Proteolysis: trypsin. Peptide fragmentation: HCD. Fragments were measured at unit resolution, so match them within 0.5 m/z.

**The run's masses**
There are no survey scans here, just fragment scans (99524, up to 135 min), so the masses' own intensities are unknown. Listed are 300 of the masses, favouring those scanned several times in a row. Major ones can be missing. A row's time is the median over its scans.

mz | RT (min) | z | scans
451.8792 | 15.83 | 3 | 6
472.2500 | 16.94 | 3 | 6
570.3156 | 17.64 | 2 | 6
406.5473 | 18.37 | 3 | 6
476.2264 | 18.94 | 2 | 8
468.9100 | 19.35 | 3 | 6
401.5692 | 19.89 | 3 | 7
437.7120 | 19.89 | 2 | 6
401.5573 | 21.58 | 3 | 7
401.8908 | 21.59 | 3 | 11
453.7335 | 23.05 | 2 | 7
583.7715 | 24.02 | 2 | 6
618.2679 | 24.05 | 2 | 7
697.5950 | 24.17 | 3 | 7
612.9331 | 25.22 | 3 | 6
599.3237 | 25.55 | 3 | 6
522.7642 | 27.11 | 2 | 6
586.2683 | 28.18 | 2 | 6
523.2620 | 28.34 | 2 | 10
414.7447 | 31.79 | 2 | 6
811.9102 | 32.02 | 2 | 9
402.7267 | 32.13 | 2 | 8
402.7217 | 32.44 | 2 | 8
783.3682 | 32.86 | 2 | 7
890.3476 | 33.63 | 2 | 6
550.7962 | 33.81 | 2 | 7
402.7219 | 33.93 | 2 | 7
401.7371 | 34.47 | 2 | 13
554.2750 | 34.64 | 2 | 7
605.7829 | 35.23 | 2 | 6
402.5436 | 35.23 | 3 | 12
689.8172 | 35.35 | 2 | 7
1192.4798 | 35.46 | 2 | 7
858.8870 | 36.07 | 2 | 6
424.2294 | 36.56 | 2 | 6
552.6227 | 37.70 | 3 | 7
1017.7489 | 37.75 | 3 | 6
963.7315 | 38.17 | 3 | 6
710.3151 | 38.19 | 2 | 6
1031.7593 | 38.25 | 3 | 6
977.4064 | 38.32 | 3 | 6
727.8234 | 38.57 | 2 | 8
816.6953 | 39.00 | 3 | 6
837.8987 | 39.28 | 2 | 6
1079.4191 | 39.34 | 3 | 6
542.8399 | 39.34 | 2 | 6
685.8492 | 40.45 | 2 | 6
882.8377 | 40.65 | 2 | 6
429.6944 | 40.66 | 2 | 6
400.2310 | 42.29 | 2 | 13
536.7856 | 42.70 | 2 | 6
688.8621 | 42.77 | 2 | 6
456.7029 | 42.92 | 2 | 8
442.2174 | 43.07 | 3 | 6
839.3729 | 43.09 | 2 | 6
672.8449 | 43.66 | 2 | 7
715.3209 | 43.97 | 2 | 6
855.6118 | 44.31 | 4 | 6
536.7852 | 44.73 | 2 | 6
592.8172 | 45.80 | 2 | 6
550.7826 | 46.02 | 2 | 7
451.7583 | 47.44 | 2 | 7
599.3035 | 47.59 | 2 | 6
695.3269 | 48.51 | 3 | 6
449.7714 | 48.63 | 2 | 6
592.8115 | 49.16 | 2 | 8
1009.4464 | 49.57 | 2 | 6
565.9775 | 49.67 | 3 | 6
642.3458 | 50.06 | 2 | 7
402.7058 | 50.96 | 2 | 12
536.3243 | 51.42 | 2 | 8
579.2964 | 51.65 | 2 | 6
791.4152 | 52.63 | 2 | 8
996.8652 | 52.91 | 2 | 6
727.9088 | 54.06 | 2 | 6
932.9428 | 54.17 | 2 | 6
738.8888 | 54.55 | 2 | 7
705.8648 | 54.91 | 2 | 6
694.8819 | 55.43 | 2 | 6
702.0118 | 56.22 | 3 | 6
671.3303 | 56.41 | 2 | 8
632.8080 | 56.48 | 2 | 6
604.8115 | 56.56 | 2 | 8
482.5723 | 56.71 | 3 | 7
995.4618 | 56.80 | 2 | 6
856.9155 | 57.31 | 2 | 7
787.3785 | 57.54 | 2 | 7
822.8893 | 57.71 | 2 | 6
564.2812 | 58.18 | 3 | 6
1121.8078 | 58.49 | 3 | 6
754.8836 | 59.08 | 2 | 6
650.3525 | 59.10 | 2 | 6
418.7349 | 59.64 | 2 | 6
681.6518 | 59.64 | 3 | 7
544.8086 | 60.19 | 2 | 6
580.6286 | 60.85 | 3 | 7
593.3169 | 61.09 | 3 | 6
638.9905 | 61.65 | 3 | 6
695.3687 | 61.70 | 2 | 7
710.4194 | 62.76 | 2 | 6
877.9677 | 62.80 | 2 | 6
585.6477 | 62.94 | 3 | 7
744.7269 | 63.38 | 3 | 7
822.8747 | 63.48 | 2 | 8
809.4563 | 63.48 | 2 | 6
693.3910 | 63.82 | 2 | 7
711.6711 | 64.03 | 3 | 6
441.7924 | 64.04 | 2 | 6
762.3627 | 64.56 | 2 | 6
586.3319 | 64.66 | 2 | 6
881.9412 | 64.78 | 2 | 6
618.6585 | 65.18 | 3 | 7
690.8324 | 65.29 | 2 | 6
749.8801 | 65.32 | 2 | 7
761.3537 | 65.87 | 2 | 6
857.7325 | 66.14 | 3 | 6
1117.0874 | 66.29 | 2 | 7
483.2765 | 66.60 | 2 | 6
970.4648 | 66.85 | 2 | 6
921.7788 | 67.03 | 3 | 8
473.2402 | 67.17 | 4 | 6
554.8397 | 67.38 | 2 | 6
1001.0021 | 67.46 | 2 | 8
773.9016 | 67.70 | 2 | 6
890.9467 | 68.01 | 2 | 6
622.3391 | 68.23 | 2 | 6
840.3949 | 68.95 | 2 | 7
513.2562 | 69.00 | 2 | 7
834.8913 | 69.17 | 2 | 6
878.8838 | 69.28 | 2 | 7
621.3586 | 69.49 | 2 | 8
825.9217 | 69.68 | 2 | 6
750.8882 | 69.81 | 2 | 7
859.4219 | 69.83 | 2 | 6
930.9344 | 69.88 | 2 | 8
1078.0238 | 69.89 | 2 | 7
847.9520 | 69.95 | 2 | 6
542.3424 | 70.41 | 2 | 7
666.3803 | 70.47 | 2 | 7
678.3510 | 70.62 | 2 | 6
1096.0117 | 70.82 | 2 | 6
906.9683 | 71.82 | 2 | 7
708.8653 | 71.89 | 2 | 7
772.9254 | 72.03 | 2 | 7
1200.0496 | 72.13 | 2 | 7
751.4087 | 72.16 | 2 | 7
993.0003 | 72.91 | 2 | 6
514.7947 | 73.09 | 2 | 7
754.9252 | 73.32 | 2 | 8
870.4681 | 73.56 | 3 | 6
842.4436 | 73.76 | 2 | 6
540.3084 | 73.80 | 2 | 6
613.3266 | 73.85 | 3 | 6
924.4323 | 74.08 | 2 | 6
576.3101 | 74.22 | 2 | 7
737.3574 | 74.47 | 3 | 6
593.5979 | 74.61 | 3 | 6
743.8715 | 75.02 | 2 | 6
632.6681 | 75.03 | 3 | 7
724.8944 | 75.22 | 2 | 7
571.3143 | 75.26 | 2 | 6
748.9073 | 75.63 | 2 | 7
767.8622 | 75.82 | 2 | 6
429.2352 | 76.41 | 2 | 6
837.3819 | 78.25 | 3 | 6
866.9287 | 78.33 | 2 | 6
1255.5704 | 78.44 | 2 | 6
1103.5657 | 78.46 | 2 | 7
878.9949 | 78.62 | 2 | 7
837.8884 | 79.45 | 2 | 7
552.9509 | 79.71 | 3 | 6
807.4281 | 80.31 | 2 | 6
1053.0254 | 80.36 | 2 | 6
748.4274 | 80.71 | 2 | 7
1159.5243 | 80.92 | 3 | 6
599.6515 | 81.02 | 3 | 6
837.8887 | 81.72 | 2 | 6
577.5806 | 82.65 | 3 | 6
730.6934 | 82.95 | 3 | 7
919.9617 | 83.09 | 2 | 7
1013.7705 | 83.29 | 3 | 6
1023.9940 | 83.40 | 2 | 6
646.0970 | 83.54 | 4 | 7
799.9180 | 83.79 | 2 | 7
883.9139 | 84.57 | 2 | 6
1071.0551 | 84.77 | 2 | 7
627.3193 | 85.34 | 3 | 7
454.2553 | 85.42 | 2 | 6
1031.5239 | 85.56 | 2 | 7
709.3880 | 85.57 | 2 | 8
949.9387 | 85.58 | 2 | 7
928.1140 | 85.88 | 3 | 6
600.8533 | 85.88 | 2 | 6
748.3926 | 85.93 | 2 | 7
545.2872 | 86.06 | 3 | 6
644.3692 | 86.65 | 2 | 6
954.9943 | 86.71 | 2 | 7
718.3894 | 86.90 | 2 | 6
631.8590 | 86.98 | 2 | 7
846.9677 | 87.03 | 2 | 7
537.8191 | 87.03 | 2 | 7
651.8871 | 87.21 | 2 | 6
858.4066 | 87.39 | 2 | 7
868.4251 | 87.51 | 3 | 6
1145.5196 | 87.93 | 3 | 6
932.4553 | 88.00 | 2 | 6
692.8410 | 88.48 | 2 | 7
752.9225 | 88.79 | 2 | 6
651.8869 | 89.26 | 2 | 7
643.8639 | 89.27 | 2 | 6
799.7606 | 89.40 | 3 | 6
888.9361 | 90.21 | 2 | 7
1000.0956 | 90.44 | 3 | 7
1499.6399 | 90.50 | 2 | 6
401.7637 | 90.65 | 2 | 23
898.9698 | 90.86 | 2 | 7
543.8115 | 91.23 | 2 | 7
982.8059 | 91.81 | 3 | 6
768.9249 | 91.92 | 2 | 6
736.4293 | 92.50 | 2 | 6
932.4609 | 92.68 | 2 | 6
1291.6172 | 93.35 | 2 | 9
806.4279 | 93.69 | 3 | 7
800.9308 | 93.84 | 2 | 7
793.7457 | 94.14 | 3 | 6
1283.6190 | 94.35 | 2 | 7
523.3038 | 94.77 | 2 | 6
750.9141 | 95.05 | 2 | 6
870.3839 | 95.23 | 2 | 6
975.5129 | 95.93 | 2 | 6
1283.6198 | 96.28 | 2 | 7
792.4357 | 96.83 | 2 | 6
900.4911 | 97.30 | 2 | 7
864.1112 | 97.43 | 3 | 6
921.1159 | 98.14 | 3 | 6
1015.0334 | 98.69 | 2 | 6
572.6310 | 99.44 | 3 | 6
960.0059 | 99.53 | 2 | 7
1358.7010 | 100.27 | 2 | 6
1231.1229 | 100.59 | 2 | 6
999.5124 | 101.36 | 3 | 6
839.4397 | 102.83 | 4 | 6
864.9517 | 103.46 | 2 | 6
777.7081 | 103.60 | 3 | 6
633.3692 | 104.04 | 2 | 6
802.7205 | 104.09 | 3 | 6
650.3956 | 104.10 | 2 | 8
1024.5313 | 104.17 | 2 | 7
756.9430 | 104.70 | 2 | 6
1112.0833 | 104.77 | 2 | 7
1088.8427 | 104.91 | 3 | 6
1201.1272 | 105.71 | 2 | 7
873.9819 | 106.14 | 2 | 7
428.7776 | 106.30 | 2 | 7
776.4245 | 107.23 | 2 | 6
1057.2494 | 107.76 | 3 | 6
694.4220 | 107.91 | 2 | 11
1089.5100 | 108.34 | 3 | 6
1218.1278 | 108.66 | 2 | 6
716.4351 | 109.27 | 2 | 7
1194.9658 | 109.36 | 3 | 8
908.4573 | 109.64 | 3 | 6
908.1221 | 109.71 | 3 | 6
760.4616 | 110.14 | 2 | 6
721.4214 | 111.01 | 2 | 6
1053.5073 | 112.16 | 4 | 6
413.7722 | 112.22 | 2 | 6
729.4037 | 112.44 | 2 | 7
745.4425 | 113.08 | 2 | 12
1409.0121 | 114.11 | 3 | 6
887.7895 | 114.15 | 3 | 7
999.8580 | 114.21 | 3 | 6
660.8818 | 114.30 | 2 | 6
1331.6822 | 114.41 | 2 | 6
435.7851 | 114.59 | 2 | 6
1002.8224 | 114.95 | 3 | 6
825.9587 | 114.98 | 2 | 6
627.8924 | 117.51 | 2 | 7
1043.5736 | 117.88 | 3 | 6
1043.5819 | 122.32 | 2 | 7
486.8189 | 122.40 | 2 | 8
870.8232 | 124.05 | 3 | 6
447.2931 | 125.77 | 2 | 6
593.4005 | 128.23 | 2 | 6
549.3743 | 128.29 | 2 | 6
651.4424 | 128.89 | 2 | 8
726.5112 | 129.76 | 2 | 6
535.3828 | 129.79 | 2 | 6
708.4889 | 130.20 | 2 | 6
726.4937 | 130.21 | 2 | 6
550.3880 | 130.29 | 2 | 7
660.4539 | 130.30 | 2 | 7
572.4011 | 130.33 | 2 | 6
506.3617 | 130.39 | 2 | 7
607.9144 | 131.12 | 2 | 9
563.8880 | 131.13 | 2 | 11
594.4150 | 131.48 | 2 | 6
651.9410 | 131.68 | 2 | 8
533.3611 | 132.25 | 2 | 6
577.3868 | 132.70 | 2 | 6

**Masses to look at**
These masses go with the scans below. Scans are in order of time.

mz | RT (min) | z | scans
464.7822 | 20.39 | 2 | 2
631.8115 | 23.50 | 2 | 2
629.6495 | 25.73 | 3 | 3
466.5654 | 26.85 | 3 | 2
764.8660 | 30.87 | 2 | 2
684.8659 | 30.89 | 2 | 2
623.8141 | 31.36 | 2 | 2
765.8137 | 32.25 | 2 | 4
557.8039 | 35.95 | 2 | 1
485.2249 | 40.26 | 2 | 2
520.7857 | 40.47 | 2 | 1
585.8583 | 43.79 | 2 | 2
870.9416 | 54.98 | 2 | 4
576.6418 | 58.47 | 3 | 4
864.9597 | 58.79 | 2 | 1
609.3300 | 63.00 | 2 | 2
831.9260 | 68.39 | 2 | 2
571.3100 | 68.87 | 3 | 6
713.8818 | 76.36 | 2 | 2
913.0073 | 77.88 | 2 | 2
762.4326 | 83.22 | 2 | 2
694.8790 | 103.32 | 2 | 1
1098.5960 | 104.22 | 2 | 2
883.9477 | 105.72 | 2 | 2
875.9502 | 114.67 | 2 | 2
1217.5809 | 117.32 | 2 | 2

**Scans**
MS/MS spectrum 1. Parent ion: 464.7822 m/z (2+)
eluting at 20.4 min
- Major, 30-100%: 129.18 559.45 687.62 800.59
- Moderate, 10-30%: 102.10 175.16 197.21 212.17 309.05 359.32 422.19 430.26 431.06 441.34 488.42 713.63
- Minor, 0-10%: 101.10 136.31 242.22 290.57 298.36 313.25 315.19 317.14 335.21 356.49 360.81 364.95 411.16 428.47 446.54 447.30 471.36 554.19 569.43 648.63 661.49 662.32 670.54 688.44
Proposed peptides:
- KIQAIAER | 0.99
Peak identities: a1 (101.10) | y1 (175.16) | b2 (242.22) | b4 (441.34) | y4-17 (471.36) | y4 (488.42) | y5 (559.45) | y6-17 (670.54) | y6 (687.62) | y6 isotope (688.44) | y7 (800.59)

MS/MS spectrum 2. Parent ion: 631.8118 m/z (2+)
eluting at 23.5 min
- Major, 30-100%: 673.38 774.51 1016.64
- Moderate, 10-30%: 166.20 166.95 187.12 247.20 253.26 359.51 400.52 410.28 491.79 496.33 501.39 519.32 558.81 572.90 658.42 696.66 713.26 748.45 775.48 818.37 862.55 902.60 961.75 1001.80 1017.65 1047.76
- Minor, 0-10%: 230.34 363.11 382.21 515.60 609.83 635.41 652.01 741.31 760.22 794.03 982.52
Proposed peptides:
- VM[Oxidation]NQTGGAEIAR | 0.99
Peak identities: b2 (247.20) | y3 (359.51) | y7 (673.38) | y8 (774.51) | y9 (902.60) | y10 (1016.64)

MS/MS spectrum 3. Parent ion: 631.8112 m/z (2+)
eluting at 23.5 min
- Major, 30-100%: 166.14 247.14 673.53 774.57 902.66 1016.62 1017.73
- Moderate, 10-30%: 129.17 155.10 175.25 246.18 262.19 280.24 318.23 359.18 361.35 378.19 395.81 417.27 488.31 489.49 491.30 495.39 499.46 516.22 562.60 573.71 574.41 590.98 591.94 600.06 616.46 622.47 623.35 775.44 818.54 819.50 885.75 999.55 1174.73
Same precursor as scan 2 and at about the same time. Shared peaks include that scan's b2, y3, y7, y8, y9 and y10.
Proposed peptides:
- VM[Oxidation]NQTGGAEIAR | 0.99
Peak identities: y1 (175.25) | y2 (246.18) | b2 (247.14) | y3 (359.18) | b3 (361.35) | y4 (488.31) | b4 (489.49) | y6 (616.46) | y7 (673.53) | y8 (774.57) | y9 (902.66) | b10-18 or y10-17 (999.55) | y10 (1016.62) | y10 isotope (1017.73)

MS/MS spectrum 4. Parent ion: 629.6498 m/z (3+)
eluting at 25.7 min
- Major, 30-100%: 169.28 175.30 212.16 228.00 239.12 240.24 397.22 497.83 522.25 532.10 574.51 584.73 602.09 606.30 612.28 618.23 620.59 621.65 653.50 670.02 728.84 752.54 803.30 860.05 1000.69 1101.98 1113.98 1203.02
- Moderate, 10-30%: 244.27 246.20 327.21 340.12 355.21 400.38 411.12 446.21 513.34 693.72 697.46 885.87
Proposed peptides:
- APNTEATTTDEKPVTSPK | 0.99
Peak identities: b2 (169.28) | y2 (244.27) | b5 (513.34) | y11^2 (602.09) | y17^3 (606.30) | b14^2 (728.84) | y14^2 (752.54) | y15^2 (803.30) | y16^2 (860.05) | y8 (885.87) | y9 (1000.69) | y10 (1101.98) | y11 (1203.02)

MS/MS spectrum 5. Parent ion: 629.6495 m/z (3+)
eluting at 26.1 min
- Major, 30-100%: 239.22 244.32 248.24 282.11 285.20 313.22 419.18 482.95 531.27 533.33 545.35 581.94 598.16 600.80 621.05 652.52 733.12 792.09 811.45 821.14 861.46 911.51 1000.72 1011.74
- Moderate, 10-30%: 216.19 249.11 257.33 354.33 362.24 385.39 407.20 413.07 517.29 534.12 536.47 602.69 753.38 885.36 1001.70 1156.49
Proposed peptides:
- APNTEATTTDEKPVTSPK | 0.90
Peak identities: y2 (244.32) | b5^2 or y5-18^2 (257.33) | y10-18^3 (362.24) | y5 (531.27) | y12^2 (652.52) | y8 (885.36) | y9 (1000.72) | y9 isotope (1001.70)

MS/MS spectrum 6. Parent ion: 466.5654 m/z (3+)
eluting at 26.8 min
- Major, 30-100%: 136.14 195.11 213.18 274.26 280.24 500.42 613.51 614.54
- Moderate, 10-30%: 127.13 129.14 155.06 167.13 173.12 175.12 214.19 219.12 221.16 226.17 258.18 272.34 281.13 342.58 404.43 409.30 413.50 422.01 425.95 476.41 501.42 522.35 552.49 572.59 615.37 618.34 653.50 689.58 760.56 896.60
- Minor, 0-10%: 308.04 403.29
Proposed peptides:
- GPVTFDKDEHPR | 0.99
Peak identities: a2 (127.13) | b2 (155.06) | y1 (175.12) | a3 (226.17) | y2 (272.34) | y3 (409.30) | b8-18^2 (422.01) | y8^2 (522.35) | y10-18^2 (613.51) | y5 (653.50) | y7 (896.60)

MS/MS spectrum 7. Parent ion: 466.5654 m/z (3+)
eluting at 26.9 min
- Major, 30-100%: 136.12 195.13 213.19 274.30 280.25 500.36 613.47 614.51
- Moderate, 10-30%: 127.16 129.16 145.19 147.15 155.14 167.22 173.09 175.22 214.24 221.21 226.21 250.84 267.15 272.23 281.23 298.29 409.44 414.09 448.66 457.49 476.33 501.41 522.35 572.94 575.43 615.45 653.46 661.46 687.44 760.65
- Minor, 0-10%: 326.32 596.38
Same precursor as scan 6 and at about the same time. Recurring here: scan 6's b2, y1, y2, y3, y5 and y8^2.
Proposed peptides:
- GPVTFDKDEHPR | 0.99
Peak identities: a2 (127.16) | b2 (155.14) | y1 (175.22) | a3 (226.21) | y2 (272.23) | y3 (409.44) | y7^2 (448.66) | y8^2 (522.35) | y9^2 (572.94) | y10-18^2 (613.47) | y5 (653.46)

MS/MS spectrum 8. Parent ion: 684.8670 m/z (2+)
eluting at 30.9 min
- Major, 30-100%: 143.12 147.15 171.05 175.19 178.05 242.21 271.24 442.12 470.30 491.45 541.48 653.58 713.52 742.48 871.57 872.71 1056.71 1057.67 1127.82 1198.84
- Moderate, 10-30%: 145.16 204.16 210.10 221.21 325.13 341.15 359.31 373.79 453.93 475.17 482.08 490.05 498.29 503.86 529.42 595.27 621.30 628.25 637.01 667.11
Proposed peptides:
- AVAAGQENSAPVVR | 0.99
Peak identities: a2 (143.12) | b2 (171.05) | y1 (175.19) | b3 (242.21) | y4 (470.30) | b6 (498.29) | y5 (541.48) | y6 (628.25) | y7 (742.48) | y8 (871.57) | y8 isotope (872.71) | y10 (1056.71) | y11 (1127.82) | y12 (1198.84)

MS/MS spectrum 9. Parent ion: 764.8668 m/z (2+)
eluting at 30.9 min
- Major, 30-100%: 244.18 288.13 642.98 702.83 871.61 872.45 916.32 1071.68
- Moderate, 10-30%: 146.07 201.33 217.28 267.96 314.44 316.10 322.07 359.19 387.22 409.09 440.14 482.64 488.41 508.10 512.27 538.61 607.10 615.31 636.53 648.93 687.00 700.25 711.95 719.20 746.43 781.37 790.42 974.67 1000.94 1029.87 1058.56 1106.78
Proposed peptides:
- VTDAAAEPNEGTTRP | 0.90
Peak identities: b2 (201.33) | a3 (288.13) | b3 (316.10) | b4 (387.22) | y8 (871.61) | y8 isotope (872.45) | y10 (1071.68)

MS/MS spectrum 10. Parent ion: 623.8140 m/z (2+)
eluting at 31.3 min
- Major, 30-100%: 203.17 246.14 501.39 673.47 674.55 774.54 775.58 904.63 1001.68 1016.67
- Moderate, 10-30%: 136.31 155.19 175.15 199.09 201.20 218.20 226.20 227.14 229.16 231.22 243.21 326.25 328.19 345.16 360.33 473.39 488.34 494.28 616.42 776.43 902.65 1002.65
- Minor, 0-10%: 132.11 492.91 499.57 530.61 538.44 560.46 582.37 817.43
Compared with scan 3, the neutral mass is about 15.99 Da lighter. Shared peaks include that scan's y1, y2, y4, y6, y7, y8, y9 and y10. Moved by the same mass: that scan's b2 to 231.22, b3 to 345.16, b4 to 473.39.
Proposed peptides:
- VMNQTGGAEIAR | 0.99
Peak identities: y1 (175.15) | a2 (203.17) | y2-17 (229.16) | b2 (231.22) | y2 (246.14) | b3-17 (328.19) | b3 (345.16) | b4 (473.39) | y4 (488.34) | y6 (616.42) | y7 (673.47) | y8 (774.54) | y9 (902.65) | b10 (1001.68) | b10 isotope (1002.65) | y10 (1016.67)

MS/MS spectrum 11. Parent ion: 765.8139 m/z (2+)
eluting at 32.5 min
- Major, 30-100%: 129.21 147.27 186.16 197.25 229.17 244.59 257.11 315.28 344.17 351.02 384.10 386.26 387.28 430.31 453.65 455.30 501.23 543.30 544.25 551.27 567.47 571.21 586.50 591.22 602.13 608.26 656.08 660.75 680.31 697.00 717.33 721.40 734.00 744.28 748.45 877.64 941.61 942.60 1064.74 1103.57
Proposed peptides:
- AGGAM[Oxidation]DAFNEM[Oxidation]EQK | 0.99
Peak identities: b2 (129.21) | y1 (147.27) | b3 (186.16) | b4 (257.11) | b5-18 or y3-18 (386.26) | b6-18 (501.23) | y4 (551.27) | y5 (680.31) | y7 (941.61) | y7 isotope (942.60)

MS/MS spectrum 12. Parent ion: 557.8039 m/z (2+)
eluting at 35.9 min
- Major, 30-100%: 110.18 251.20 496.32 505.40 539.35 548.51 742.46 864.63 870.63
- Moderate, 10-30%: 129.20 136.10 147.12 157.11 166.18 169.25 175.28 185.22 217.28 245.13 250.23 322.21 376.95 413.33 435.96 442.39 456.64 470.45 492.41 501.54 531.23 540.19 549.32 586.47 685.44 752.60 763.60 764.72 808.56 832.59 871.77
Proposed peptides:
- LHTYALSGPR | 0.98
Peak identities: immonium H (110.18) | immonium Y (136.10) | y1 (175.28) | b2 (251.20) | y9^2 (501.54) | precursor-18^2 (548.51) | b5 (586.47) | y7 (763.60) | y8 (864.63)

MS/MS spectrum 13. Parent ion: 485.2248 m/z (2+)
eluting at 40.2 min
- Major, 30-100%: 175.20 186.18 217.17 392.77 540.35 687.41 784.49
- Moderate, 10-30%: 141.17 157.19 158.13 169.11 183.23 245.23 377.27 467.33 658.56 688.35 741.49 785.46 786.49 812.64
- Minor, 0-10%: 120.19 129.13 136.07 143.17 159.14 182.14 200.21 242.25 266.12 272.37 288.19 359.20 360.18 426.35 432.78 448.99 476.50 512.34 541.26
Proposed peptides:
- ANPFYSDR | 0.99
Peak identities: immonium F (120.19) | immonium Y (136.07) | y1-18 (157.19) | b2-17 (169.11) | y1 (175.20) | b2 (186.18) | b3-17 (266.12) | y2-18 (272.37) | y3-18 (359.20) | y3 (377.27) | y6^2 (392.77) | precursor-18^2 (476.50) | y4 (540.35) | y4 isotope (541.26) | y5 (687.41) | y5 isotope (688.35) | y6 (784.49) | y6 isotope (785.46)

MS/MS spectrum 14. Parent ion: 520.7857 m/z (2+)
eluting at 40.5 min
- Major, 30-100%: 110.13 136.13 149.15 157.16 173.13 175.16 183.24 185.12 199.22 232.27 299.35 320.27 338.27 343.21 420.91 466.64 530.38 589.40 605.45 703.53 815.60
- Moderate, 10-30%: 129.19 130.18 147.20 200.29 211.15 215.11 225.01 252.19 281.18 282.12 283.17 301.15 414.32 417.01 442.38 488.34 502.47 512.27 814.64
Proposed peptides:
- SIHNFPIGR | 0.99
Peak identities: immonium H (110.13) | y1-18 (157.16) | a2 (173.13) | y1 (175.16) | b2-18 (183.24) | y2-17 (215.11) | y2 (232.27) | b3-18 (320.27) | b3 (338.27) | y7^2 (420.91) | y4 (442.38) | y5 (589.40) | y6 (703.53)

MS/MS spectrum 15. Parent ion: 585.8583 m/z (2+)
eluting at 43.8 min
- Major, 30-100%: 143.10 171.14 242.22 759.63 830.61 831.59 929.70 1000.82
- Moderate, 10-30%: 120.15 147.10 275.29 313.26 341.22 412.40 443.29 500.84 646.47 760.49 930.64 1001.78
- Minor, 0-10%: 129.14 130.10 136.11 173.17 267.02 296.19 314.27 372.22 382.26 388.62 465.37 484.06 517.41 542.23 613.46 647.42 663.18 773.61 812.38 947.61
Proposed peptides:
- AVAVAIEEIKK | 0.99
Peak identities: y1-18 (129.14) | a2 (143.10) | y1 (147.10) | b2 (171.14) | b3 (242.22) | y2 (275.29) | a4 (313.26) | b4 (341.22) | y3 (388.62) | b5 (412.40) | y8^2 (465.37) | y9^2 (500.84) | y4 (517.41) | y5 (646.47) | y5 isotope (647.42) | y6 (759.63) | y6 isotope (760.49) | y7 (830.61) | y7 isotope (831.59) | y8 (929.70) | y8 isotope (930.64) | y9 (1000.82) | y9 isotope (1001.78)

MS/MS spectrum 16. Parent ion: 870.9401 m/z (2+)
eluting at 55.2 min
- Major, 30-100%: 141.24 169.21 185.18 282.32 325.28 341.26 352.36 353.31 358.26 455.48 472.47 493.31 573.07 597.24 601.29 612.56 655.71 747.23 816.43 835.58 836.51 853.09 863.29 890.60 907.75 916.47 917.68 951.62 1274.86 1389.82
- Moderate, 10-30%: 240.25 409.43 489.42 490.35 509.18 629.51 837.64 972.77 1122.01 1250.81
Proposed peptides:
- APLANN[Deamidated]GSVLEQSTPNK | 0.60
Peak identities: a2 (141.24) | b2 (169.21) | b3 (282.32) | y3 (358.26) | y16^2 (835.58) | y8 (916.47) | y12 (1274.86)

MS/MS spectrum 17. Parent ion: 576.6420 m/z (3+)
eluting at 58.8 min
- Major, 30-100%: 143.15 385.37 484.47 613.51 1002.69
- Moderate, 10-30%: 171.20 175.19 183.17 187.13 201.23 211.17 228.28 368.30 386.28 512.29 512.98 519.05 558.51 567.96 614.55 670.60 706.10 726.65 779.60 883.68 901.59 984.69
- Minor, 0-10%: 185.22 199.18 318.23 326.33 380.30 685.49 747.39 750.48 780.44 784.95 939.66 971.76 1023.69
Proposed peptides:
- GLM[Oxidation]ARPDGSTIEVPIR | 0.99
Peak identities: a2 (143.15) | b2 (171.20) | y1 (175.19) | b3 (318.23) | y3-17 (368.30) | y3 (385.37) | y3 isotope (386.28) | y4 (484.47) | b11^2 (558.51) | y5 (613.51) | y5 isotope (614.55) | y12^2 (670.60) | y13^2 (706.10) | y6 (726.65) | y14^2 (779.60) | b9 (901.59) | y9 (971.76) | b10 (1002.69)

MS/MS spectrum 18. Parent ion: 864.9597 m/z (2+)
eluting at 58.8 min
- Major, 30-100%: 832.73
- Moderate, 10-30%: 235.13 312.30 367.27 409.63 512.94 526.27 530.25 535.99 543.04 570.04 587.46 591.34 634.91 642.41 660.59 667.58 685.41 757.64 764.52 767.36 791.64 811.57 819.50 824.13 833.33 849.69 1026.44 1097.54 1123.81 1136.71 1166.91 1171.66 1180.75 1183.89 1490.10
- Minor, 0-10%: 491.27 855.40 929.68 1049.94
Proposed peptides:
- GLM[Oxidation]ARPDGSTIEVPIR with an M+1 precursor | 0.40
Peak identities: b6 (642.41) | b7 (757.64) | y11 (1183.89)

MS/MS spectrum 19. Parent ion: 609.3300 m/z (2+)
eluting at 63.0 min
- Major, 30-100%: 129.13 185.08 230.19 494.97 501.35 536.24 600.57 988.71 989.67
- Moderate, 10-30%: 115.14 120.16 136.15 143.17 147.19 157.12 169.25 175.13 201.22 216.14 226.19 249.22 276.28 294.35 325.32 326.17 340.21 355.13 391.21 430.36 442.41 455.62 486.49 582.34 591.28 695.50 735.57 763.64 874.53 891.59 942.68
Proposed peptides:
- GATPQNIEIFK | 0.99
Peak identities: immonium F (120.16) | b2 (129.13) | y1 (147.19) | b3 (230.19) | y2-18 (276.28) | y2 (294.35) | y5^2 (325.32) | y8^2 (494.97) | y4 (536.24) | precursor-18^2 (600.57) | y6 (763.64) | y7-17 (874.53) | y7 (891.59) | y8 (988.71) | y8 isotope (989.67)

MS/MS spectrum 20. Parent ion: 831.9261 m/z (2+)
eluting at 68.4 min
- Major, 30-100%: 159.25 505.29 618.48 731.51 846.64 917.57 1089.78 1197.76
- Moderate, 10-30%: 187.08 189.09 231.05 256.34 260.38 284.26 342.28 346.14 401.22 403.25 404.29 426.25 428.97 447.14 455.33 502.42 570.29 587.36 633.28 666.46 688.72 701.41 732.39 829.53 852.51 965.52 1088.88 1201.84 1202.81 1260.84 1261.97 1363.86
Proposed peptides:
- SVSSTIDEENVEIIK | 0.90
Peak identities: a2 (159.25) | b2 (187.08) | b3-18 (256.34) | y2 (260.38) | y4 (502.42) | y9 (1088.88) | y10 (1201.84)

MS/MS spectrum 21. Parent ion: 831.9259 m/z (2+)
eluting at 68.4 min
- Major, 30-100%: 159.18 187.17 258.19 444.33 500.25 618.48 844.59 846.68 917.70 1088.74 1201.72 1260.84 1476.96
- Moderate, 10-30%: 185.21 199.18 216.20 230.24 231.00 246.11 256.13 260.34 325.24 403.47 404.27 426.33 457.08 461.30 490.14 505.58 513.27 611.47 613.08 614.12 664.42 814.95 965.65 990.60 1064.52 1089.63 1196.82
Same precursor as scan 20 and at about the same time. Recurring here: that scan's b2, y2, y9 and y10.
Proposed peptides:
- SVSSTIDEENVEIIK | 0.90
Peak identities: a2 (159.18) | b2 (187.17) | a3 (246.11) | b3-18 (256.13) | y2 (260.34) | b5-18 (444.33) | y7 (844.59) | y9 (1088.74) | y9 isotope (1089.63) | y10 (1201.72) | y13 (1476.96)

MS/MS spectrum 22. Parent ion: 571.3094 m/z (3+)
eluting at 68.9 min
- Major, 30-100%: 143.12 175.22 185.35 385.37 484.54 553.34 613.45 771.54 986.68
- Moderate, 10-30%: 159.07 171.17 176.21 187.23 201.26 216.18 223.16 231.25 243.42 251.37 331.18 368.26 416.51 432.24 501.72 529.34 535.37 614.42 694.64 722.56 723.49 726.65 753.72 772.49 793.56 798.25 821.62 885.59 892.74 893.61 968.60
Compared with scan 17, the neutral mass is about 16.00 Da lighter. Recurring here: scan 17's b2, y1, y3, y4, y5 and y6. Moved by the same mass, divided by the ion's charge: scan 17's b9 to 885.59, b10 to 986.68, y14^2 to 771.54.
Proposed peptides:
- GLMARPDGSTIEVPIR | 0.99
Peak identities: a2 (143.12) | b2 (171.17) | y1 (175.22) | y3-17 (368.26) | y3 (385.37) | y4 (484.54) | b5 (529.34) | y5 (613.45) | y5 isotope (614.42) | y6 (726.65) | y14^2 (771.54) | b9 (885.59) | b10-18 (968.60) | b10 (986.68)

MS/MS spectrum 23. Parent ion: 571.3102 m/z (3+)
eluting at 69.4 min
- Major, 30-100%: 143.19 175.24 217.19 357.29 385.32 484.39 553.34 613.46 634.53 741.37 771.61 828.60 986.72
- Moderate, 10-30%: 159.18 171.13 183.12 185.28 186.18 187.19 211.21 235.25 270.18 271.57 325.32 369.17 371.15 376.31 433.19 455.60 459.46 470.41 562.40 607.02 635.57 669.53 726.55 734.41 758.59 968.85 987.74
The same precursor as scan 22. Shared peaks include that scan's b2, y1, y3, y4, y5, y6 and y14^2.
Proposed peptides:
- GLMARPDGSTIEVPIR | 0.90
Peak identities: a2 (143.19) | b2 (171.13) | y1 (175.24) | y2-18 (270.18) | y3 (385.32) | y4 (484.39) | y5 (613.46) | y6 (726.55) | b7 (741.37) | y14^2 (771.61)

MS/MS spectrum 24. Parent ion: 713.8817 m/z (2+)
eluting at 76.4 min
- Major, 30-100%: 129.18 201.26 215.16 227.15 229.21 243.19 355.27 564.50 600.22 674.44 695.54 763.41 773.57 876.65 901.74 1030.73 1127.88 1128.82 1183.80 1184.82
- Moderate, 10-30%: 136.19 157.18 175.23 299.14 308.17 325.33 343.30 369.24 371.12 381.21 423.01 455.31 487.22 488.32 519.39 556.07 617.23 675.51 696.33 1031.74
Proposed peptides:
- DLAPEQVSAEVLR | 0.99
Peak identities: y1-18 (157.18) | y1 (175.23) | a2 (201.26) | b2 (229.21) | a4 or y3-18 (369.24) | y10^2 (564.50) | y11^2 (600.22) | y6 (674.44) | y6 isotope (675.51) | y7 (773.57) | y8 (901.74) | y9 (1030.73) | y9 isotope (1031.74) | y10 (1127.88) | y10 isotope (1128.82)

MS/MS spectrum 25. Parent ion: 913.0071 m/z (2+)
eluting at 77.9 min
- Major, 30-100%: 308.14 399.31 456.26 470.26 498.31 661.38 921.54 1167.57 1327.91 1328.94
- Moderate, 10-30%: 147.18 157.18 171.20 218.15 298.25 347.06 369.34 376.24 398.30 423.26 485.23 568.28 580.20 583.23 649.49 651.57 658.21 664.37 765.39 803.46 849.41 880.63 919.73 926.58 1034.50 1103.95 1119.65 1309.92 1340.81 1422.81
Proposed peptides:
- AVVEVPASAAGTIEAVNVK | 0.60
Peak identities: y1 (147.18) | b2 (171.20) | b4 (399.31) | b5 (498.31) | y14^2 (664.37) | y14 (1327.91) | y14 isotope (1328.94)

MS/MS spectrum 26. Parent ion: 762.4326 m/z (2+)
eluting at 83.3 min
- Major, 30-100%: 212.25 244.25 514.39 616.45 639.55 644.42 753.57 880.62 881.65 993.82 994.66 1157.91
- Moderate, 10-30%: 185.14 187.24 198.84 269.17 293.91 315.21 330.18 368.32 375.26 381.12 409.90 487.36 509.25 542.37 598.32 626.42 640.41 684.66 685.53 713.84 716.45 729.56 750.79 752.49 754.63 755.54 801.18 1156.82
Proposed peptides:
- VGPNYLQLPINAPK | 0.99
Peak identities: y2 (244.25) | y3 (315.21) | b4 (368.32) | b5-17 (514.39) | y5 (542.37) | a6 (616.45) | b6-18 (626.42) | y6 (639.55) | y6 isotope (640.41) | b6 (644.42) | y12^2 (684.66) | y7 (752.49) | precursor-18^2 (753.57) | b7-17 (755.54) | y8 (880.62) | y8 isotope (881.65) | y9 (993.82) | y10 (1156.82)

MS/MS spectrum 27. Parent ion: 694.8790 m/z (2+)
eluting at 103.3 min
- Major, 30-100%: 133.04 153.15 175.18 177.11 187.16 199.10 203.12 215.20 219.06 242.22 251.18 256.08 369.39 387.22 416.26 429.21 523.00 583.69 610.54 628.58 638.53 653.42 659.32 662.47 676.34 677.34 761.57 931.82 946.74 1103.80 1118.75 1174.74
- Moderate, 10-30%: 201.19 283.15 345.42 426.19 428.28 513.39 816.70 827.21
Proposed peptides:
- DVAGDGLVVAFGLR | 0.98
Peak identities: y1 (175.18) | a2 (187.16) | b2 (215.20) | y3 (345.42) | y6 (662.47) | y7 (761.57) | y9 (931.82) | y11 (1103.80) | y12 (1174.74)

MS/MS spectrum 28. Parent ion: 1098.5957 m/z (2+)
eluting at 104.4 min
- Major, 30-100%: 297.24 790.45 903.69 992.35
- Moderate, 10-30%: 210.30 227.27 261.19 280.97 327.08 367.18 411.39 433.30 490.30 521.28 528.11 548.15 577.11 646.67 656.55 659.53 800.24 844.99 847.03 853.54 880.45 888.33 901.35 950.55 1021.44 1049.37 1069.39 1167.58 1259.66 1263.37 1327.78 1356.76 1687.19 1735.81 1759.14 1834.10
Proposed peptides:
- LVPQAPTTWNALLSAAQSAQK with an M+1 precursor | 0.80
Peak identities: y4 (433.30) | y8 (790.45) | y9 (903.69) | y19^2 (992.35) | y16 (1687.19)

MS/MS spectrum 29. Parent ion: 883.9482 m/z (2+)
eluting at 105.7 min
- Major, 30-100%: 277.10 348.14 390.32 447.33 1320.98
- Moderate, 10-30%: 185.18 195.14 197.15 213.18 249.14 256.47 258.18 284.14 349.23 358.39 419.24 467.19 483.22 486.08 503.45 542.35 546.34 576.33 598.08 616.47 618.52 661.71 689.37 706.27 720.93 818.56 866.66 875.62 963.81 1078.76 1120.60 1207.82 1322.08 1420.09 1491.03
Proposed peptides:
- M[Oxidation]EAVLEDAYILINEK | 0.99
Peak identities: a2 (249.14) | y2-18 (258.18) | b2 (277.10) | b3 (348.14) | y3 (390.32) | a4 (419.24) | b4 (447.33) | y4 (503.45) | b5-18 (542.35) | y5 (616.47) | b6 (689.37) | y8 (963.81) | y9 (1078.76) | y10 (1207.82) | y11 (1320.98) | y11 isotope (1322.08) | y12 (1420.09) | y13 (1491.03)

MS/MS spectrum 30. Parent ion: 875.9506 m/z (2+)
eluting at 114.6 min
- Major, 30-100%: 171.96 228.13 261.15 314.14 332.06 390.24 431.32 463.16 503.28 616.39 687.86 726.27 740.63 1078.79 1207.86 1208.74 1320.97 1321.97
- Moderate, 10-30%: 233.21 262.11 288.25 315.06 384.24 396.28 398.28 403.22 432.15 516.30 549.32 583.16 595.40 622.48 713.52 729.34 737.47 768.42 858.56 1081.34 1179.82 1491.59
Compared with scan 29, the neutral mass is about 16.00 Da lighter. Recurring here: scan 29's y3, y4, y5, y9, y10 and y11. Moved by the same mass: that scan's b2 to 261.15, b3 to 332.06, b4 to 431.32.
Proposed peptides:
- MEAVLEDAYILINEK | 0.99
Peak identities: a2 (233.21) | b2 (261.15) | b3-18 (314.14) | b3 (332.06) | y3 (390.24) | a4 (403.22) | b4 (431.32) | b4 isotope (432.15) | y4 (503.28) | a5 (516.30) | y10-18^2 (595.40) | y5 (616.39) | y6 (729.34) | y9 (1078.79) | y10 (1207.86) | y10 isotope (1208.74) | y11 (1320.97) | y11 isotope (1321.97)

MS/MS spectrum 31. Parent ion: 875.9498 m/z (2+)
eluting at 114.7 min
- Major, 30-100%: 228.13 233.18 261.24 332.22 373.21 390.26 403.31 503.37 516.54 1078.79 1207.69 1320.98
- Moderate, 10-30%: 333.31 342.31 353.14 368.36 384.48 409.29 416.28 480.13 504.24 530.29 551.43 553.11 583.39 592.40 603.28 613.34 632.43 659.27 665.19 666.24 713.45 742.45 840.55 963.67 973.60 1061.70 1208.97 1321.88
The same precursor as scan 30 and at about the same time. Shared peaks include scan 30's b2, b3, y3, y4, y9, y10 and y11.
Proposed peptides:
- MEAVLEDAYILINEK | 0.99
Peak identities: a2 (233.18) | b2 (261.24) | b3 (332.22) | y3-17 (373.21) | y3 (390.26) | a4 (403.31) | y4 (503.37) | y8 (963.67) | y9-17 (1061.70) | y9 (1078.79) | y10 (1207.69) | y11 (1320.98) | y11 isotope (1321.88)

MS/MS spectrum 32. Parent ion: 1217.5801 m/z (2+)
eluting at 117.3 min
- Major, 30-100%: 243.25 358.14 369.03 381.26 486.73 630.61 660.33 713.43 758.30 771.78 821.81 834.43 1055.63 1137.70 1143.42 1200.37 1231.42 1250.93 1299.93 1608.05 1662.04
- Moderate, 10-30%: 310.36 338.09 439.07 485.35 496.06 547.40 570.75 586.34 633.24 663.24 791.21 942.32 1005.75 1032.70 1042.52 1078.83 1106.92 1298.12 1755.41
Proposed peptides:
- ELLDELNLDELETELNEQM[Oxidation]K | 0.90
Peak identities: b2 (243.25) | b6 (713.43) | b9 (1055.63) | y9 (1137.70) | y10 (1250.93) | y13 (1608.05)

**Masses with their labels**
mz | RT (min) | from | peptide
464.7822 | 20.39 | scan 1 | KIQAIAER
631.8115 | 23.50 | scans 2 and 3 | VM[Oxidation]NQTGGAEIAR
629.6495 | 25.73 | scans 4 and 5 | APNTEATTTDEKPVTSPK
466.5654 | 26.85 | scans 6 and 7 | GPVTFDKDEHPR
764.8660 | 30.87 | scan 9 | VTDAAAEPNEGTTRP
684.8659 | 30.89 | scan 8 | AVAAGQENSAPVVR
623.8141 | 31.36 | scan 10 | VMNQTGGAEIAR
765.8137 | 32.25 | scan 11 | AGGAM[Oxidation]DAFNEM[Oxidation]EQK
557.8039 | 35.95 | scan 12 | LHTYALSGPR
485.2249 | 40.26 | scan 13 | ANPFYSDR
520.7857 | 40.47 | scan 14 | SIHNFPIGR
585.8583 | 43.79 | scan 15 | AVAVAIEEIKK
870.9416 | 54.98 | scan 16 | APLANN[Deamidated]GSVLEQSTPNK (uncertain)
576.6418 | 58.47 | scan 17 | GLM[Oxidation]ARPDGSTIEVPIR
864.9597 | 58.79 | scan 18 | GLM[Oxidation]ARPDGSTIEVPIR with an M+1 precursor (only a guess)
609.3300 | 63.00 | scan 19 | GATPQNIEIFK
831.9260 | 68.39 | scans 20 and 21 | SVSSTIDEENVEIIK
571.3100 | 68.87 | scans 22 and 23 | GLMARPDGSTIEVPIR
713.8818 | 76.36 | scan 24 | DLAPEQVSAEVLR
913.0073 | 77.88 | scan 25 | AVVEVPASAAGTIEAVNVK (uncertain)
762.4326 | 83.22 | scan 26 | VGPNYLQLPINAPK
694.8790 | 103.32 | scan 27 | DVAGDGLVVAFGLR
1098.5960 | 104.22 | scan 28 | LVPQAPTTWNALLSAAQSAQK with an M+1 precursor (uncertain)
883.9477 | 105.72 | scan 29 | M[Oxidation]EAVLEDAYILINEK
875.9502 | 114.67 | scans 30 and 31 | MEAVLEDAYILINEK
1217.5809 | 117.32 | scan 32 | ELLDELNLDELETELNEQM[Oxidation]K